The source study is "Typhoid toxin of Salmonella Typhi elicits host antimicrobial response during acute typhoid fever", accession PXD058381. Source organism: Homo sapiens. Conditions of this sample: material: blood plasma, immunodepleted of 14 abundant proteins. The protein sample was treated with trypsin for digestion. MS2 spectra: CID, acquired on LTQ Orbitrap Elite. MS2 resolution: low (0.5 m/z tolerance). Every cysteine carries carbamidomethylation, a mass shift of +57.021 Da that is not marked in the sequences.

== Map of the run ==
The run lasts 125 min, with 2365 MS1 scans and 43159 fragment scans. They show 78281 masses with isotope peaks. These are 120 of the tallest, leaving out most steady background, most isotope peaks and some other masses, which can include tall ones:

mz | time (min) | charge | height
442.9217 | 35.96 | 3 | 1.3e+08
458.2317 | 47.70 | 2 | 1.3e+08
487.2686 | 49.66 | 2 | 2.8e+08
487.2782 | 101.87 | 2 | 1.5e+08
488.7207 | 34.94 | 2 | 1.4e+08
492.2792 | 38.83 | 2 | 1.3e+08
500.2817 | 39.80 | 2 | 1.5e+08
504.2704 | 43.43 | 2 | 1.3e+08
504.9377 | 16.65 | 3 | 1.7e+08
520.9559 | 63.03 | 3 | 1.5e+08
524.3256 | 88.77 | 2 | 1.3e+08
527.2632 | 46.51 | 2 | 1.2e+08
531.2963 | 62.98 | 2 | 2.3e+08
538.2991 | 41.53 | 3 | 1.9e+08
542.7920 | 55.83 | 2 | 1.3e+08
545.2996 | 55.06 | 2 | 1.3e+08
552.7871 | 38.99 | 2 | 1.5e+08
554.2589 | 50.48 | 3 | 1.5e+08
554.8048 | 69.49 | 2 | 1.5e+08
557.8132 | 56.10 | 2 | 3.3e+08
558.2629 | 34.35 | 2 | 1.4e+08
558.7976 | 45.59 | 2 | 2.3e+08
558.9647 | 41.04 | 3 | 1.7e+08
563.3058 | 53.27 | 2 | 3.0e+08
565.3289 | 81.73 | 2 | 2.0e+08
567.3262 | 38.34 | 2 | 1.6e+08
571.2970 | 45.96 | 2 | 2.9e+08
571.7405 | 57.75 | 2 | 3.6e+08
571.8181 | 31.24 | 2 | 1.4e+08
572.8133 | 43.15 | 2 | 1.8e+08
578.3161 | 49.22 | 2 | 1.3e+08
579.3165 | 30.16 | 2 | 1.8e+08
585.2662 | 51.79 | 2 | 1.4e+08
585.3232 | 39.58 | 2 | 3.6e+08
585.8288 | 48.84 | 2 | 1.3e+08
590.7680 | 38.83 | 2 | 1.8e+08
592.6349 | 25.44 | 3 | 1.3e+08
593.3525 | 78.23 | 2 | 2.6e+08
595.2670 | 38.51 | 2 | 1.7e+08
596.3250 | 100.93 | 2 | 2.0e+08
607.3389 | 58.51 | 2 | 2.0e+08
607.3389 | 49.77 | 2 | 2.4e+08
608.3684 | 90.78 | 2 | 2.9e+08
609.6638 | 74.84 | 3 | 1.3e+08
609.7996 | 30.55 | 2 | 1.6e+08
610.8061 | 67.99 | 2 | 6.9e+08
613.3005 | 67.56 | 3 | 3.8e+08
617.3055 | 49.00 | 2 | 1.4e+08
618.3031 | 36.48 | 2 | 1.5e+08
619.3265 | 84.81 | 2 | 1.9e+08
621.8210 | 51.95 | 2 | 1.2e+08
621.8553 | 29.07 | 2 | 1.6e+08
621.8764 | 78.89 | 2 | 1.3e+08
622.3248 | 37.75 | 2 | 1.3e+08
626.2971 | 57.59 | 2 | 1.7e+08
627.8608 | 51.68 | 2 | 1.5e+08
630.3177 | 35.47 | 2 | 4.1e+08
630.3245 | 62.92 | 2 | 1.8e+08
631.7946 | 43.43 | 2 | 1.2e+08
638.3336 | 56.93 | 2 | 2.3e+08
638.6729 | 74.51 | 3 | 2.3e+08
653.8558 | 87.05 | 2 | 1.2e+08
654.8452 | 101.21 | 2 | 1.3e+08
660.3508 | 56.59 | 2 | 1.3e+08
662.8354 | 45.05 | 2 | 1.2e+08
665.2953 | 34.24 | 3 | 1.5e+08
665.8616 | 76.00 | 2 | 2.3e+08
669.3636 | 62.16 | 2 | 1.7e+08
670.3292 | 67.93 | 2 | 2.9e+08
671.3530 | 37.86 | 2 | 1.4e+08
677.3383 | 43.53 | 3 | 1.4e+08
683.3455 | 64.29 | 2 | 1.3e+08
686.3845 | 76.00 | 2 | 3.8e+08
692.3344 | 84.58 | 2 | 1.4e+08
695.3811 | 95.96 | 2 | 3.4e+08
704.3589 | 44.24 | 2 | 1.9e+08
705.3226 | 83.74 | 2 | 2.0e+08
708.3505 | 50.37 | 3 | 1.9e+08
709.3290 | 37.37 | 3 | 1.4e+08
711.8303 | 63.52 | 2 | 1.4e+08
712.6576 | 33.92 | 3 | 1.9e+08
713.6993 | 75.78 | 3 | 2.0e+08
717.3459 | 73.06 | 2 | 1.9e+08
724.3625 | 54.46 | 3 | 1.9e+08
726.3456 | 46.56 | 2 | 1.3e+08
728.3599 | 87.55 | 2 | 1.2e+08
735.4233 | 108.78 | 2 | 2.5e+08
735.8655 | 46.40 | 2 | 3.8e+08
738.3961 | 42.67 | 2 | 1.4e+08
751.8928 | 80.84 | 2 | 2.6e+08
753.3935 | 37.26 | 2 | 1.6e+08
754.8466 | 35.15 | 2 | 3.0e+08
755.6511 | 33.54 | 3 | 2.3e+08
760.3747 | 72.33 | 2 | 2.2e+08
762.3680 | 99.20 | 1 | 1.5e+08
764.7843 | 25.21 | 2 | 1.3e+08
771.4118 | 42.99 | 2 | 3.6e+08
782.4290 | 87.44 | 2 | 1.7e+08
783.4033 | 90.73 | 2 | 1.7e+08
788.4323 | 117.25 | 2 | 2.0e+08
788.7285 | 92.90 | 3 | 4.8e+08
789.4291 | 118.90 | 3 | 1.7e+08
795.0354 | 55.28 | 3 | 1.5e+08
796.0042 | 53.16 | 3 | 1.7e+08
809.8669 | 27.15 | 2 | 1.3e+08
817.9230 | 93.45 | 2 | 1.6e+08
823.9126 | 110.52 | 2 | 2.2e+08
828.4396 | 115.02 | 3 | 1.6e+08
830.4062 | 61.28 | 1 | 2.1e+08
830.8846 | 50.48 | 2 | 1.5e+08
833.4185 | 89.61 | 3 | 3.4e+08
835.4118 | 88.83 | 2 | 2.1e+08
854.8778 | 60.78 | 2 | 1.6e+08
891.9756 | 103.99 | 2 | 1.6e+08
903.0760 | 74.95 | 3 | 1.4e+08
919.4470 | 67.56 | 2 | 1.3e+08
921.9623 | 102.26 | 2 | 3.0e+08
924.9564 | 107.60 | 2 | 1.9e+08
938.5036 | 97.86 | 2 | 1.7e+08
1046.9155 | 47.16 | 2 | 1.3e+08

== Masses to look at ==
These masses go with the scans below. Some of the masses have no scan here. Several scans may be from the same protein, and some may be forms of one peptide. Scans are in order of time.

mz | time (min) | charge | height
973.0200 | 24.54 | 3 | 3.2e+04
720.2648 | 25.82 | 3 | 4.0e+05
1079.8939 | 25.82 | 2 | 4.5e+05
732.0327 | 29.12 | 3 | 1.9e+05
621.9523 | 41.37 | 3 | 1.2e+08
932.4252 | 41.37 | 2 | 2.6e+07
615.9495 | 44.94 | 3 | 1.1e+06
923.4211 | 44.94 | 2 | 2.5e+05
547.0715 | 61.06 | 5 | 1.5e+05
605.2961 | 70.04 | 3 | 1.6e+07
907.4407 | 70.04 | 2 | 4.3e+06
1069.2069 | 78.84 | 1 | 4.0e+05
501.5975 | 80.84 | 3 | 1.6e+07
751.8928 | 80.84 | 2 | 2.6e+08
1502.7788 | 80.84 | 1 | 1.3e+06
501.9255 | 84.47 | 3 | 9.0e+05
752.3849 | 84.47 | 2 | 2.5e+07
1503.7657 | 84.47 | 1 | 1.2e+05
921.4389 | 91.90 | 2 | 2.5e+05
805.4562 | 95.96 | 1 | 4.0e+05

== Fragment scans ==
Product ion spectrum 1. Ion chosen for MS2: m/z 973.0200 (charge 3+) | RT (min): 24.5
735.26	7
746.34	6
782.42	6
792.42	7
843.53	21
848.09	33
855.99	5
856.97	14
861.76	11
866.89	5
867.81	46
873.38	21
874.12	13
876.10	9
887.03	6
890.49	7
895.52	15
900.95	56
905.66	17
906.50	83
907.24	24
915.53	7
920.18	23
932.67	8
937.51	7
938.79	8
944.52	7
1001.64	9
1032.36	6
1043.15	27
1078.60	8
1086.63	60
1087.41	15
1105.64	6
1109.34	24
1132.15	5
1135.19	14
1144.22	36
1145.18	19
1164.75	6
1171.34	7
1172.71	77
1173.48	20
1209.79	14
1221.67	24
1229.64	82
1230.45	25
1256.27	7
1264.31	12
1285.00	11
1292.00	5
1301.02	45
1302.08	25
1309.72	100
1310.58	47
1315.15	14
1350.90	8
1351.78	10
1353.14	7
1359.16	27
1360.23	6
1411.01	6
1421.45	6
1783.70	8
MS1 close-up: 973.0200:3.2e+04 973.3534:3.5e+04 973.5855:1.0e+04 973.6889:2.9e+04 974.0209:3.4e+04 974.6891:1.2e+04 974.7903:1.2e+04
Fragment assignments:
735.26	y12²⁺
792.42	y13²⁺ +D
856.97	y14²⁺ +E
905.66	y15²⁺ +D[Dehydrated]
1043.15	y17²⁺ +DC
1086.63	y18²⁺ +S
1144.22	y19²⁺ +D
1172.71	y20²⁺ +G
1229.64	y21²⁺ +N
1309.72	y22²⁺ +C
873.38	y22³⁺
1359.16	y23²⁺ +V
906.50	y23³⁺
746.34	b7
861.76	b16²⁺
1264.31	b22²⁺
Proposed sequence: SLVCNGDSDCD[Dehydrated]EDSADEDRCEDSER
Confidence: 0.45
Also possible: SLVCNGDSD[Dehydrated]CDEDSADEDRCEDSER, 0.15; SLVCNGDSDCDE[Dehydrated]DSADEDRCEDSER, 0.10; SLVCNGDSDCDED[Dehydrated]SADEDRCEDSER, 0.05
From: Complement component C7 (C7, P10643), if the peptide is right

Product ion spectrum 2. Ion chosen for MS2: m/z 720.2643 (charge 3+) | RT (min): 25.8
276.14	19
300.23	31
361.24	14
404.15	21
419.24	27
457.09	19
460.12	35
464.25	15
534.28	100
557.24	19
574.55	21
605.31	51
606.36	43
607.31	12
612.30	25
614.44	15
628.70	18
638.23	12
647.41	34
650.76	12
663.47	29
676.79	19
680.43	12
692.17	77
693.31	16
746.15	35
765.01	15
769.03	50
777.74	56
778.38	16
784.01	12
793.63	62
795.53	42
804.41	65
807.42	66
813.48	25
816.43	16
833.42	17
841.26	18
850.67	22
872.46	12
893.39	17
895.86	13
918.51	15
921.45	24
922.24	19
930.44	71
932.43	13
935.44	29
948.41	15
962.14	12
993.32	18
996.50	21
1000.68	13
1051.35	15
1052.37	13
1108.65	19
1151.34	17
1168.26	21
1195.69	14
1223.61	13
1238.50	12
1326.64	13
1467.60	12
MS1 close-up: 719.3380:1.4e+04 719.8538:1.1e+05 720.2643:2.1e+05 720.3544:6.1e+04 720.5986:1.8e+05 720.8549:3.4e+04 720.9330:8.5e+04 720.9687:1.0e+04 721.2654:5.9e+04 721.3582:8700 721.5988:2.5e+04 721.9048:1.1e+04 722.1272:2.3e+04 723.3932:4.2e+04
Fragment assignments:
419.24	y3 +EDR
534.28	y4 +D
605.31	y5 +A
692.17	y6 +S
807.42	y7 +D
1051.35	y9 +DE
1326.64	y11 +DC
765.01	y13²⁺ +DS
793.63	y14²⁺ +G
850.67	y15²⁺ +N
930.44	y16²⁺ +C
300.23	b3 +SLV
460.12	b4 +C
746.15	b7 +NGD
833.42	b8 +S
948.41	b9 +D
1108.65	b10 +C
1223.61	b11 +D
612.30	b11²⁺
676.79	b12²⁺ +E
1467.60	b13 +D
777.74	b14²⁺ +S
813.48	b15²⁺ +A
935.44	b17²⁺ +DE
993.32	b18²⁺ +D
921.45	y16-H2O²⁺
557.24	b5-NH3
816.43	b8-NH3
769.03	b14-H2O²⁺
804.41	b15-H2O²⁺
693.31	y6 13C
1052.37	y9 13C
Proposed sequence: SLVCNGDSDCDEDSADEDR
Confidence: 0.99
From: Complement component C7 (C7, P10643)

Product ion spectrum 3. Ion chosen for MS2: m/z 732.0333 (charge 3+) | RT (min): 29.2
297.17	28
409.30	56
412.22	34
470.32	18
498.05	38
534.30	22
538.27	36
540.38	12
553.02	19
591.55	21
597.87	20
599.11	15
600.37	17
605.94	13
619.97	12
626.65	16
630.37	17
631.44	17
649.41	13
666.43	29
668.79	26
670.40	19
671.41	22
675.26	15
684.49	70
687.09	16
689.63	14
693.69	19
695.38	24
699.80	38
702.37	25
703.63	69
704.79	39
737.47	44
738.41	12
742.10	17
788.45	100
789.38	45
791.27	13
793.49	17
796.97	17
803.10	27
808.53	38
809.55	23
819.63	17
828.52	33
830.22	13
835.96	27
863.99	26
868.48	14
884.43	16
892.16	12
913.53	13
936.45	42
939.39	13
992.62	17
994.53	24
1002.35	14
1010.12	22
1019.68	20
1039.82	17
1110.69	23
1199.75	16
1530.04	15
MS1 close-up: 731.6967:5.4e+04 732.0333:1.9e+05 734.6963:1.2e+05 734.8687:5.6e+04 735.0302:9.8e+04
Fragment assignments: no assignments
Proposed sequence: unknown

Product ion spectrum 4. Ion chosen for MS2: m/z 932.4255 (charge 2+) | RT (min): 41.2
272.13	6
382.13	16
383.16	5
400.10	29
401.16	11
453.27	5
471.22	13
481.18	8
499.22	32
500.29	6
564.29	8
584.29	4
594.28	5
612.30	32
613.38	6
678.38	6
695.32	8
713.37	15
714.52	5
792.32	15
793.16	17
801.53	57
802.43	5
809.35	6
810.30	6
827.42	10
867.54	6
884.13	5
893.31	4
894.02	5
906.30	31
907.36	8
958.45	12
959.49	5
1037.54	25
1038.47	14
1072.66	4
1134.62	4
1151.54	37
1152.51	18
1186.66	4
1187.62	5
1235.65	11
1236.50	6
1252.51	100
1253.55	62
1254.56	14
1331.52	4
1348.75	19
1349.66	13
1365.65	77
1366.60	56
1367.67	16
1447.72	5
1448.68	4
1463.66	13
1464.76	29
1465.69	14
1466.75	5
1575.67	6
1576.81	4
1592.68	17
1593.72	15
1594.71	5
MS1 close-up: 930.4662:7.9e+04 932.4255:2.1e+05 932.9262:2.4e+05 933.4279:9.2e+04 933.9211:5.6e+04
Fragment assignments:
272.13	y2 +PR
564.29	y4 +YE
678.38	y5 +N
792.32	y6 +N
906.30	y7 +N
1037.54	y8 +M
1151.54	y9 +N
1252.51	y10 +T
1365.65	y11 +I
1464.76	y12 +V
801.53	y13²⁺ +H
400.10	b3 +FDH
499.22	b4 +V
612.30	b5 +I
713.37	b6 +T
827.42	b7 +N
958.45	b8 +M
1072.66	b9 +N
1186.66	b10 +N
1463.66	b12 +NY
1592.68	b13 +E
1447.72	y12-NH3
382.13	b3-H2O
481.18	b4-H2O
594.28	b5-H2O
695.32	b6-H2O
809.35	b7-H2O
1575.67	b13-NH3
471.22	a4
584.29	a5
500.29	b4 13C
613.38	b5 13C
714.52	b6 13C
907.36	y7 13C
959.49	b8 13C
1038.47	y8 13C
1152.51	y9 13C
1253.55	y10 13C
1366.60	y11 13C
1448.68	y12-NH3 13C
1465.69	y12 13C
1576.81	b13-NH3 13C
1593.72	b13 13C
Proposed sequence: FDHVITNMNNNYEPR
Confidence: 0.99
From: Complement C1q subcomponent subunit B (C1QB, P02746)

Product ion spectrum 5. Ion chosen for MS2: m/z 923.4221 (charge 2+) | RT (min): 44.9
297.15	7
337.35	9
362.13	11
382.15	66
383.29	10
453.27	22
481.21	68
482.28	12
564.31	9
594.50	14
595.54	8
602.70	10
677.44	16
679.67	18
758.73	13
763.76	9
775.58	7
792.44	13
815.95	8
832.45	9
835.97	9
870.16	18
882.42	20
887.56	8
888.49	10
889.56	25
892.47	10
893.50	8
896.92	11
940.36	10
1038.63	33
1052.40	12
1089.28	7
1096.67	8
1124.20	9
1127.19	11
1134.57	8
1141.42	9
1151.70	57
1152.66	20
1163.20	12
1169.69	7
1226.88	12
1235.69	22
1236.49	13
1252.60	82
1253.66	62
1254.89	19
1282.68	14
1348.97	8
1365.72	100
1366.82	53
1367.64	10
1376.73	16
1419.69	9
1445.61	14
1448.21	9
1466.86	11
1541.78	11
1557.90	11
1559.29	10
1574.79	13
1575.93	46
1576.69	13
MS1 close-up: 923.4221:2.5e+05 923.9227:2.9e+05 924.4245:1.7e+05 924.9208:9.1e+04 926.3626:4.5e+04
Against scan 4, the neutral mass is about 18.01 Da lighter. Shared peaks include that scan's y4, y6, y9, y10 and y11. Moved by the same mass: scan 4's b3 to 382.15, b4 to 481.21, b5 to 594.50, b8 to 940.36, b12 to 1445.61.
Fragment assignments:
564.31	y4
792.44	y6 +NN
1151.70	y9 +NMN
1252.60	y10 +T
1365.72	y11 +I
382.15	b3 +FD[Dehydrated]H
481.21	b4 +V
594.50	b5 +I
940.36	b8 +TNM
1282.68	b11 +NNN
1445.61	b12 +Y
1574.79	b13 +E
775.58	y6-NH3
888.49	y7-H2O
1134.57	y9-NH3
677.44	b6-H2O
453.27	a4
383.29	b3 13C
482.28	b4 13C
1152.66	y9 13C
1253.66	y10 13C
1366.82	y11 13C
Proposed sequence: FD[Dehydrated]HVITNMNNNYEPR
Confidence: 0.85
From: Complement C1q subcomponent subunit B (C1QB, P02746)

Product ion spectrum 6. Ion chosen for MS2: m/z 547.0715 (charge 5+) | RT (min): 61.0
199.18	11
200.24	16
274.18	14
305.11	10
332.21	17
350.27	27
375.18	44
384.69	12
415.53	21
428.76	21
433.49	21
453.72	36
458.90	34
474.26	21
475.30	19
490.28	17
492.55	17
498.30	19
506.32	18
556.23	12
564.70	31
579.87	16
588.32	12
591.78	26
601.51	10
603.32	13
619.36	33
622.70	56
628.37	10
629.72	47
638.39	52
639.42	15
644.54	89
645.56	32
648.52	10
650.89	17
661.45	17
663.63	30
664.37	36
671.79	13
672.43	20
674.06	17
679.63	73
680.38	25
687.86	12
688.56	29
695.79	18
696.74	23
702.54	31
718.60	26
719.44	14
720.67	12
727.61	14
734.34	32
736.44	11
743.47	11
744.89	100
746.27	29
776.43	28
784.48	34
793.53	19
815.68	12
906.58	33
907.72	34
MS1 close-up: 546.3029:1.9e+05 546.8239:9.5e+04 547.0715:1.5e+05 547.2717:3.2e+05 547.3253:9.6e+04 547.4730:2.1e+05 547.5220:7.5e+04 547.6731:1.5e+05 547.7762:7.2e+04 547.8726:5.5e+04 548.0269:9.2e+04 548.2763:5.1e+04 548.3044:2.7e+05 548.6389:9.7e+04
Fragment assignments:
784.48	y6
679.63	y11²⁺
564.70	b10²⁺
638.39	b11²⁺ +F
687.86	b12²⁺ +V
744.89	b13²⁺ +N
Proposed sequence: CPFPSRPDNGFVNYPAKPTLYYK
Confidence: 0.90
From: Beta-2-glycoprotein 1 (APOH, P02749)

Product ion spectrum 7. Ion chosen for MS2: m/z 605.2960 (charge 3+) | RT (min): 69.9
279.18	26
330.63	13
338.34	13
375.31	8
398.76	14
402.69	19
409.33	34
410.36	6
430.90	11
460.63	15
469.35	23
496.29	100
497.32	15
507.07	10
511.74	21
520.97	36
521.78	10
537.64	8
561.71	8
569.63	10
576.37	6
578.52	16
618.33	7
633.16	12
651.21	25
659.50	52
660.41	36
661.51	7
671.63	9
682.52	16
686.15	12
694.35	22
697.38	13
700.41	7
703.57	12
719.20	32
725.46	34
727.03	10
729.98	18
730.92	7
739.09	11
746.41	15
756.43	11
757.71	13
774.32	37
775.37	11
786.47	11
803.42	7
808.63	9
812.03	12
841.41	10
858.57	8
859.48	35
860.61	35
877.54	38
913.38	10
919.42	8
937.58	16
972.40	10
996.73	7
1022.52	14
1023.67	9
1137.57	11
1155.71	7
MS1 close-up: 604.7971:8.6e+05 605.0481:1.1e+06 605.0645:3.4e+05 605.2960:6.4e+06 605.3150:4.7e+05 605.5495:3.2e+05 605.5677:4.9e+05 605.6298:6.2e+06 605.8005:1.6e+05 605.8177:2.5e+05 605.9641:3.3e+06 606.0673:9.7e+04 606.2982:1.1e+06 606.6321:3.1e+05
Fragment assignments:
338.34	y2 +YR
409.33	y3 +A
496.29	y4 +S
659.50	y5 +Y
774.32	y6 +D
937.58	y7 +Y
469.35	y7²⁺
1137.57	y9 +SL
786.47	y13²⁺
877.54	b8
520.97	b9²⁺ +Y
1155.71	b10 +D
578.52	b10²⁺
703.57	b12²⁺ +YS
739.09	b13²⁺ +A
756.43	y6-H2O
729.98	b13-H2O²⁺
569.63	y9²⁺ or b10-H2O²⁺
410.36	y3 13C
497.32	y4 13C
775.37	y6 13C
Proposed sequence: ELSHLPSLYDYSAYR
Confidence: 0.99
From: Complement component C7 (C7, P10643)

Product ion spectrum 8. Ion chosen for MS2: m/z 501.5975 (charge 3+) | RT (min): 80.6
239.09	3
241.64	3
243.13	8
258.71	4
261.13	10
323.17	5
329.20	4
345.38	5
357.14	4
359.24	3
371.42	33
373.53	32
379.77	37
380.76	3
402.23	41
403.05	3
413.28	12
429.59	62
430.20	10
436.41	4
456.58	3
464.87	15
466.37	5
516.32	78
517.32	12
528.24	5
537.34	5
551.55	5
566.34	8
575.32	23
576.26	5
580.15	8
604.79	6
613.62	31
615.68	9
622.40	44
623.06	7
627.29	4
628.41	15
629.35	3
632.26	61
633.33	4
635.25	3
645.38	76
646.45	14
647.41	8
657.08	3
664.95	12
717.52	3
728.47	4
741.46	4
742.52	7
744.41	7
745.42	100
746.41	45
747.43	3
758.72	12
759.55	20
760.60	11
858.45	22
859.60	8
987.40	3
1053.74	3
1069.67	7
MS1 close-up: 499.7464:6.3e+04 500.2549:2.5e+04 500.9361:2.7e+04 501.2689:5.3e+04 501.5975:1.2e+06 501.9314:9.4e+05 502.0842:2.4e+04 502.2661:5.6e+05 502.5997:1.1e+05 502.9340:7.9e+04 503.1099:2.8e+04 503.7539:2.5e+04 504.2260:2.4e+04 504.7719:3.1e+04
Fragment assignments:
345.38	y3 +AVR
402.23	y4 +G
516.32	y5 +N
258.71	y5²⁺
645.38	y6 +E
323.17	y6²⁺
379.77	y7²⁺ +L
436.41	y8²⁺ +I
464.87	y9²⁺ +G
622.40	y12²⁺ +PFA
357.14	b3 +VCP
575.32	b5 +FA
632.26	b6 +G
745.42	b7 +I
373.53	b7²⁺
858.45	b8 +L
429.59	b8²⁺
987.40	b9 +E
615.68	b12²⁺ +NGA
664.95	b13²⁺ +V
627.29	y6-H2O
628.41	y6-NH3
741.46	y7-NH3
243.13	b2-NH3
329.20	a3
403.05	y4 13C
517.32	y5 13C
576.26	b5 13C
629.35	y6-NH3 13C
633.33	b6 13C
646.45	y6 13C
746.41	b7 13C
859.60	b8 13C
Proposed sequence: VCPFAGILENGAVR
Confidence: 0.99
From: Beta-2-glycoprotein 1 (APOH, P02749)

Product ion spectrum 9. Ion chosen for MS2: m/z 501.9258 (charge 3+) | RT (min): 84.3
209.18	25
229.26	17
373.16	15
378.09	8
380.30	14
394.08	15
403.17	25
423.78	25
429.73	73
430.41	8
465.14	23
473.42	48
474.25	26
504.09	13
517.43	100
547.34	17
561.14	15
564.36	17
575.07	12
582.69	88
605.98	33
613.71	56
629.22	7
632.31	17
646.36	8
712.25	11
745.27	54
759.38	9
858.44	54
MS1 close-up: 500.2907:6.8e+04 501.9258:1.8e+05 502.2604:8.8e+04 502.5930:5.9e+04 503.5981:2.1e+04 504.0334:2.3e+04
Against scan 8, this peptide measures about 0.98 Da heavier. Recurring here: scan 8's b6, b7, b7²⁺, b8, b8²⁺ and y9²⁺.
Fragment assignments:
517.43	y5
646.36	y6 +E
759.38	y7 +L
380.30	y7²⁺
465.14	y9²⁺ +GI
504.09	b4
632.31	b6 +AG
745.27	b7 +I
373.16	b7²⁺
858.44	b8 +L
429.73	b8²⁺
629.22	y6-NH3
547.34	a5
Proposed sequence: VCPFAGILEN[Deamidated]GAVR
Confidence: 0.90
From: Beta-2-glycoprotein 1 (APOH, P02749)

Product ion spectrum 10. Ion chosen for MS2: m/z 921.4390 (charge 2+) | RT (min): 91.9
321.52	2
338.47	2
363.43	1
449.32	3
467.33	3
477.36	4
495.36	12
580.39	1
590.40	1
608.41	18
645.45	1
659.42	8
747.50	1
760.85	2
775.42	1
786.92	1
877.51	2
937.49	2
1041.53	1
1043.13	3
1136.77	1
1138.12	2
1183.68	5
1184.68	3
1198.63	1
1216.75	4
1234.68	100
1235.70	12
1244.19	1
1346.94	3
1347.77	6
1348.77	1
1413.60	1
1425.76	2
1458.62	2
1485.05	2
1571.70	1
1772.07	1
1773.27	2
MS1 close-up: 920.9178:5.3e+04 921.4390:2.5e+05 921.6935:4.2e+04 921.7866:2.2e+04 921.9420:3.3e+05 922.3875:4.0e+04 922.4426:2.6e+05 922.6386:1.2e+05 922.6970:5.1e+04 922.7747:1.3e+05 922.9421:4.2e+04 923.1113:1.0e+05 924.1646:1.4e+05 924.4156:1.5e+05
Compared with scan 7, the neutral mass is about 28.00 Da heavier. Shared peaks include scan 7's y2, y5 and y7. Moved by the same mass: scan 7's b10 to 1183.68.
Fragment assignments:
338.47	y2 +YR
659.42	y5 +YSA
937.49	y7 +YD
1234.68	y10 +PSL
1347.77	y11 +L
495.36	b4
608.41	b5 +L
1183.68	b10
1216.75	y10-H2O
477.36	b4-H2O
590.40	b5-H2O
467.33	a4
1184.68	b10 13C
1235.70	y10 13C
1348.77	y11 13C
Proposed sequence: [Formyl]-ELSHLPSLYDYSAYR
Confidence: 0.80
From: Complement component C7 (C7, P10643), if the peptide is right

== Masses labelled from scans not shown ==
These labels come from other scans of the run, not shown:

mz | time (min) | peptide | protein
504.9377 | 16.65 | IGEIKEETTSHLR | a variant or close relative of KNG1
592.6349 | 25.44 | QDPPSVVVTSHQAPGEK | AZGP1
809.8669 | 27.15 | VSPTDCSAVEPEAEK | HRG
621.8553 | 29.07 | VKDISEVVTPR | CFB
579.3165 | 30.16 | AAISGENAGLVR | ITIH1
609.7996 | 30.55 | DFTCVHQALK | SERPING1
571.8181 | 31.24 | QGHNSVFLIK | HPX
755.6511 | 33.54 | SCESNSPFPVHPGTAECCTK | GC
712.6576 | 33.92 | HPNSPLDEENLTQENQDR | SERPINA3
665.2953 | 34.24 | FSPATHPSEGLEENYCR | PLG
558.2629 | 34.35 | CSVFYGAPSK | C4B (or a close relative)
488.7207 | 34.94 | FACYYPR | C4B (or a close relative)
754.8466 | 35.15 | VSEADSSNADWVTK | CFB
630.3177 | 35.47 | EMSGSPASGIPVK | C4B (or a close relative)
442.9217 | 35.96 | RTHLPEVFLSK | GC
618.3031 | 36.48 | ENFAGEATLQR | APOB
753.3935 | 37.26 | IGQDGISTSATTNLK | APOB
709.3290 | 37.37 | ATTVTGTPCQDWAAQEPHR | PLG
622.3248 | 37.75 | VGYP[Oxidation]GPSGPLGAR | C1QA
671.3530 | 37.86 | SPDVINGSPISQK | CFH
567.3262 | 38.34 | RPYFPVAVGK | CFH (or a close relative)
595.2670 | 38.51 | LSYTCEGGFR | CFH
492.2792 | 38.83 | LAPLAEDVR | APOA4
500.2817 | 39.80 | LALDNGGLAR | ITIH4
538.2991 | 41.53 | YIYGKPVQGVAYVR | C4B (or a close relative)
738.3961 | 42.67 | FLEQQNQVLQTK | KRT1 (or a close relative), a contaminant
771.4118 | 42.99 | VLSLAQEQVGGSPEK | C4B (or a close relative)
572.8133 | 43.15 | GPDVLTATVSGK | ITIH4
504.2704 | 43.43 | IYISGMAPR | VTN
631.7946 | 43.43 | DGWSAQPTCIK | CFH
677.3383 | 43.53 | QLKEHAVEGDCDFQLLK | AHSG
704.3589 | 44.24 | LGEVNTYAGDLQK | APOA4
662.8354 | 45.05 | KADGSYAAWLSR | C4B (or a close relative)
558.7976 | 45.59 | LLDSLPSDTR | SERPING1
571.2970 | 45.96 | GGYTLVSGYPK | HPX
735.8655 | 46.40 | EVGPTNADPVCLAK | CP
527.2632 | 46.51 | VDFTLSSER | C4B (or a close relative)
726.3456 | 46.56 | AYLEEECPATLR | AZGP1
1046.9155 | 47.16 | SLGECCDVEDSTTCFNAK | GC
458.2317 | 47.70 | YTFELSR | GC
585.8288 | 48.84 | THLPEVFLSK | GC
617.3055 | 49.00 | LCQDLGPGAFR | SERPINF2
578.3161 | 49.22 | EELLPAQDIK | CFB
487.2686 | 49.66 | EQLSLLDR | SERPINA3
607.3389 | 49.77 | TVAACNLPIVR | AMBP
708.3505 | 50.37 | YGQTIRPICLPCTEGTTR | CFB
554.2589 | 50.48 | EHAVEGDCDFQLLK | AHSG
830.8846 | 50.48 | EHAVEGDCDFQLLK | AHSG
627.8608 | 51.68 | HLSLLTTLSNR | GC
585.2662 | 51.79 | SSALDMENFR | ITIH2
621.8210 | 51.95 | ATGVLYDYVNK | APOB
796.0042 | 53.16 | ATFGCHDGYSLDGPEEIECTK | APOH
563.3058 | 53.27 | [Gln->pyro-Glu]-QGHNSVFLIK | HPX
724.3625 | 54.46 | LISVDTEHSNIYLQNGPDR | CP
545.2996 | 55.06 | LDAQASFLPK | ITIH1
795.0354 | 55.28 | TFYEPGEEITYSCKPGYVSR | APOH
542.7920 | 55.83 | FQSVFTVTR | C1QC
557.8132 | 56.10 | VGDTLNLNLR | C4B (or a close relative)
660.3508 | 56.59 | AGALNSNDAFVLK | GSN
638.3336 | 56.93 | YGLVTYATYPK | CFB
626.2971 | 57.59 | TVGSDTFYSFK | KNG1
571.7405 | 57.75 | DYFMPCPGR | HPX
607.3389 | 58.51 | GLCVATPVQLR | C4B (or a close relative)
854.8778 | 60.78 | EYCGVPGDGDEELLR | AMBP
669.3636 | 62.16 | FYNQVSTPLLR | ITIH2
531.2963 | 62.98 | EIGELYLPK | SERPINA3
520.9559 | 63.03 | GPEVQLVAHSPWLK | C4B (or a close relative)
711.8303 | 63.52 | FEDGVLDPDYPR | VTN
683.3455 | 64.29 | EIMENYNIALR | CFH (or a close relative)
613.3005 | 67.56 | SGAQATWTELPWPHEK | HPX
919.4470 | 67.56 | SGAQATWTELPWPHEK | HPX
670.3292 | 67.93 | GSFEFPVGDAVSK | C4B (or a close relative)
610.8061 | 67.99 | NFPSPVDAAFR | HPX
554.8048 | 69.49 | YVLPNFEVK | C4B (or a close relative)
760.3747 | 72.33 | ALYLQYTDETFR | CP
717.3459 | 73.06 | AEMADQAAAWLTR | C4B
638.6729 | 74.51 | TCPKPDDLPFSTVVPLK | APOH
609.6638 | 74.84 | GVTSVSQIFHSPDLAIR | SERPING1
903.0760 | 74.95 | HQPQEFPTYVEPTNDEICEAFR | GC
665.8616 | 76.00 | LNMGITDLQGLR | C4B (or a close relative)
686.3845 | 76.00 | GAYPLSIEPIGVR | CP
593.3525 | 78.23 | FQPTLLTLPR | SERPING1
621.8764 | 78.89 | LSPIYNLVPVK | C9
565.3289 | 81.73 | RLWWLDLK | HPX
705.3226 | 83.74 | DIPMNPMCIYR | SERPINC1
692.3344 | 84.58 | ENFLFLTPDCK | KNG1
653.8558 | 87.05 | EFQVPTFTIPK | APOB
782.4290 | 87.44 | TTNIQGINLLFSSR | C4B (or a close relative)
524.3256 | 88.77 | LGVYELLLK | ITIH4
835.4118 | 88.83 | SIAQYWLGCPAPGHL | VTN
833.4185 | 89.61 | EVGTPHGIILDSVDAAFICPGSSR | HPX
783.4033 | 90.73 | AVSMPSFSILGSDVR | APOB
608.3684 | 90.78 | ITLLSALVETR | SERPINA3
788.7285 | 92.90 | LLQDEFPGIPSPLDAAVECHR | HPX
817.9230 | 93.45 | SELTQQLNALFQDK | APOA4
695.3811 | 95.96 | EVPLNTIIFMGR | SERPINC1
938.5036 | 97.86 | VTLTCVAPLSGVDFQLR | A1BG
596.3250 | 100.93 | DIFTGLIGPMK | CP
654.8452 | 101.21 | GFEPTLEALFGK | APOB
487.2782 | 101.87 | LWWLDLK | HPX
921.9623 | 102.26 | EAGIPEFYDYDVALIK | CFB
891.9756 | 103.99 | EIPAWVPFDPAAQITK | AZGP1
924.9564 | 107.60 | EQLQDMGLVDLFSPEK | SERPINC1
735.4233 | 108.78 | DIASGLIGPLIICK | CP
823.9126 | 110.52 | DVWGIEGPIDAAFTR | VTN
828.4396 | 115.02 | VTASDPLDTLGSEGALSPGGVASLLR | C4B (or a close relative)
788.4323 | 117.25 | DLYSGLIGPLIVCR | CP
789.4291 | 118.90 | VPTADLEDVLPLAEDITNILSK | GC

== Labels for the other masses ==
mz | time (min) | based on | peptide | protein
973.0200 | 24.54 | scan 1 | SLVCNGDSDCD[Dehydrated]EDSADEDRCEDSER (only a guess) | C7, if the peptide is right
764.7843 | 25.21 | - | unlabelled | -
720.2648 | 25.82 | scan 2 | SLVCNGDSDCDEDSADEDR | C7
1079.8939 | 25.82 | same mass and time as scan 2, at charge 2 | SLVCNGDSDCDEDSADEDR | C7
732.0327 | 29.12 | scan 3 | unlabelled | -
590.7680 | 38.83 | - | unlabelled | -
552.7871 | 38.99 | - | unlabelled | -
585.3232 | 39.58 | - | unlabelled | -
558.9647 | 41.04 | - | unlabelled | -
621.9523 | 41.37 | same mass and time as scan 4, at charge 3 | FDHVITNMNNNYEPR | C1QB
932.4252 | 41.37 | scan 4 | FDHVITNMNNNYEPR | C1QB
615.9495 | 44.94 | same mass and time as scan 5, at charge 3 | FD[Dehydrated]HVITNMNNNYEPR | C1QB
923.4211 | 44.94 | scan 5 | FD[Dehydrated]HVITNMNNNYEPR | C1QB
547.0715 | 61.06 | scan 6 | CPFPSRPDNGFVNYPAKPTLYYK | APOH
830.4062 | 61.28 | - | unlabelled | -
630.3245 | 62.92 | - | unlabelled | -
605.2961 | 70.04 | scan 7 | ELSHLPSLYDYSAYR | C7
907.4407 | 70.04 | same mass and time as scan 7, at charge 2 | ELSHLPSLYDYSAYR | C7
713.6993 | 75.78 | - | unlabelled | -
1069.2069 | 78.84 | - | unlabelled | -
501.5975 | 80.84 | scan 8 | VCPFAGILENGAVR | APOH
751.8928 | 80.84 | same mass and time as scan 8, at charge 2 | VCPFAGILENGAVR | APOH
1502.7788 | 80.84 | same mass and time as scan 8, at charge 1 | VCPFAGILENGAVR | APOH
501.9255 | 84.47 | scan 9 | VCPFAGILEN[Deamidated]GAVR | APOH
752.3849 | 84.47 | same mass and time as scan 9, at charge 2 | VCPFAGILEN[Deamidated]GAVR | APOH
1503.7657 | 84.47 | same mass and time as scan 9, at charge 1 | VCPFAGILEN[Deamidated]GAVR | APOH
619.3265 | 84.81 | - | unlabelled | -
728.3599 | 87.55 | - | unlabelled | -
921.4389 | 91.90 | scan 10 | [Formyl]-ELSHLPSLYDYSAYR (uncertain) | C7, if the peptide is right
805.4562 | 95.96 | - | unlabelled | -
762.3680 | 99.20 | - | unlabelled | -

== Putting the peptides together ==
- Scans 2 and 7: 2 peptides of Complement component C7 (C7, P10643). These scans cover residues 100-118 and 279-293 of its 843 residues. Scans 1 and 10 may belong here too.
- Scans 6, 8 and 9: 2 peptides of Beta-2-glycoprotein 1 (APOH, P02749). These scans cover residues 83-96 and 205-227 of its 345 residues.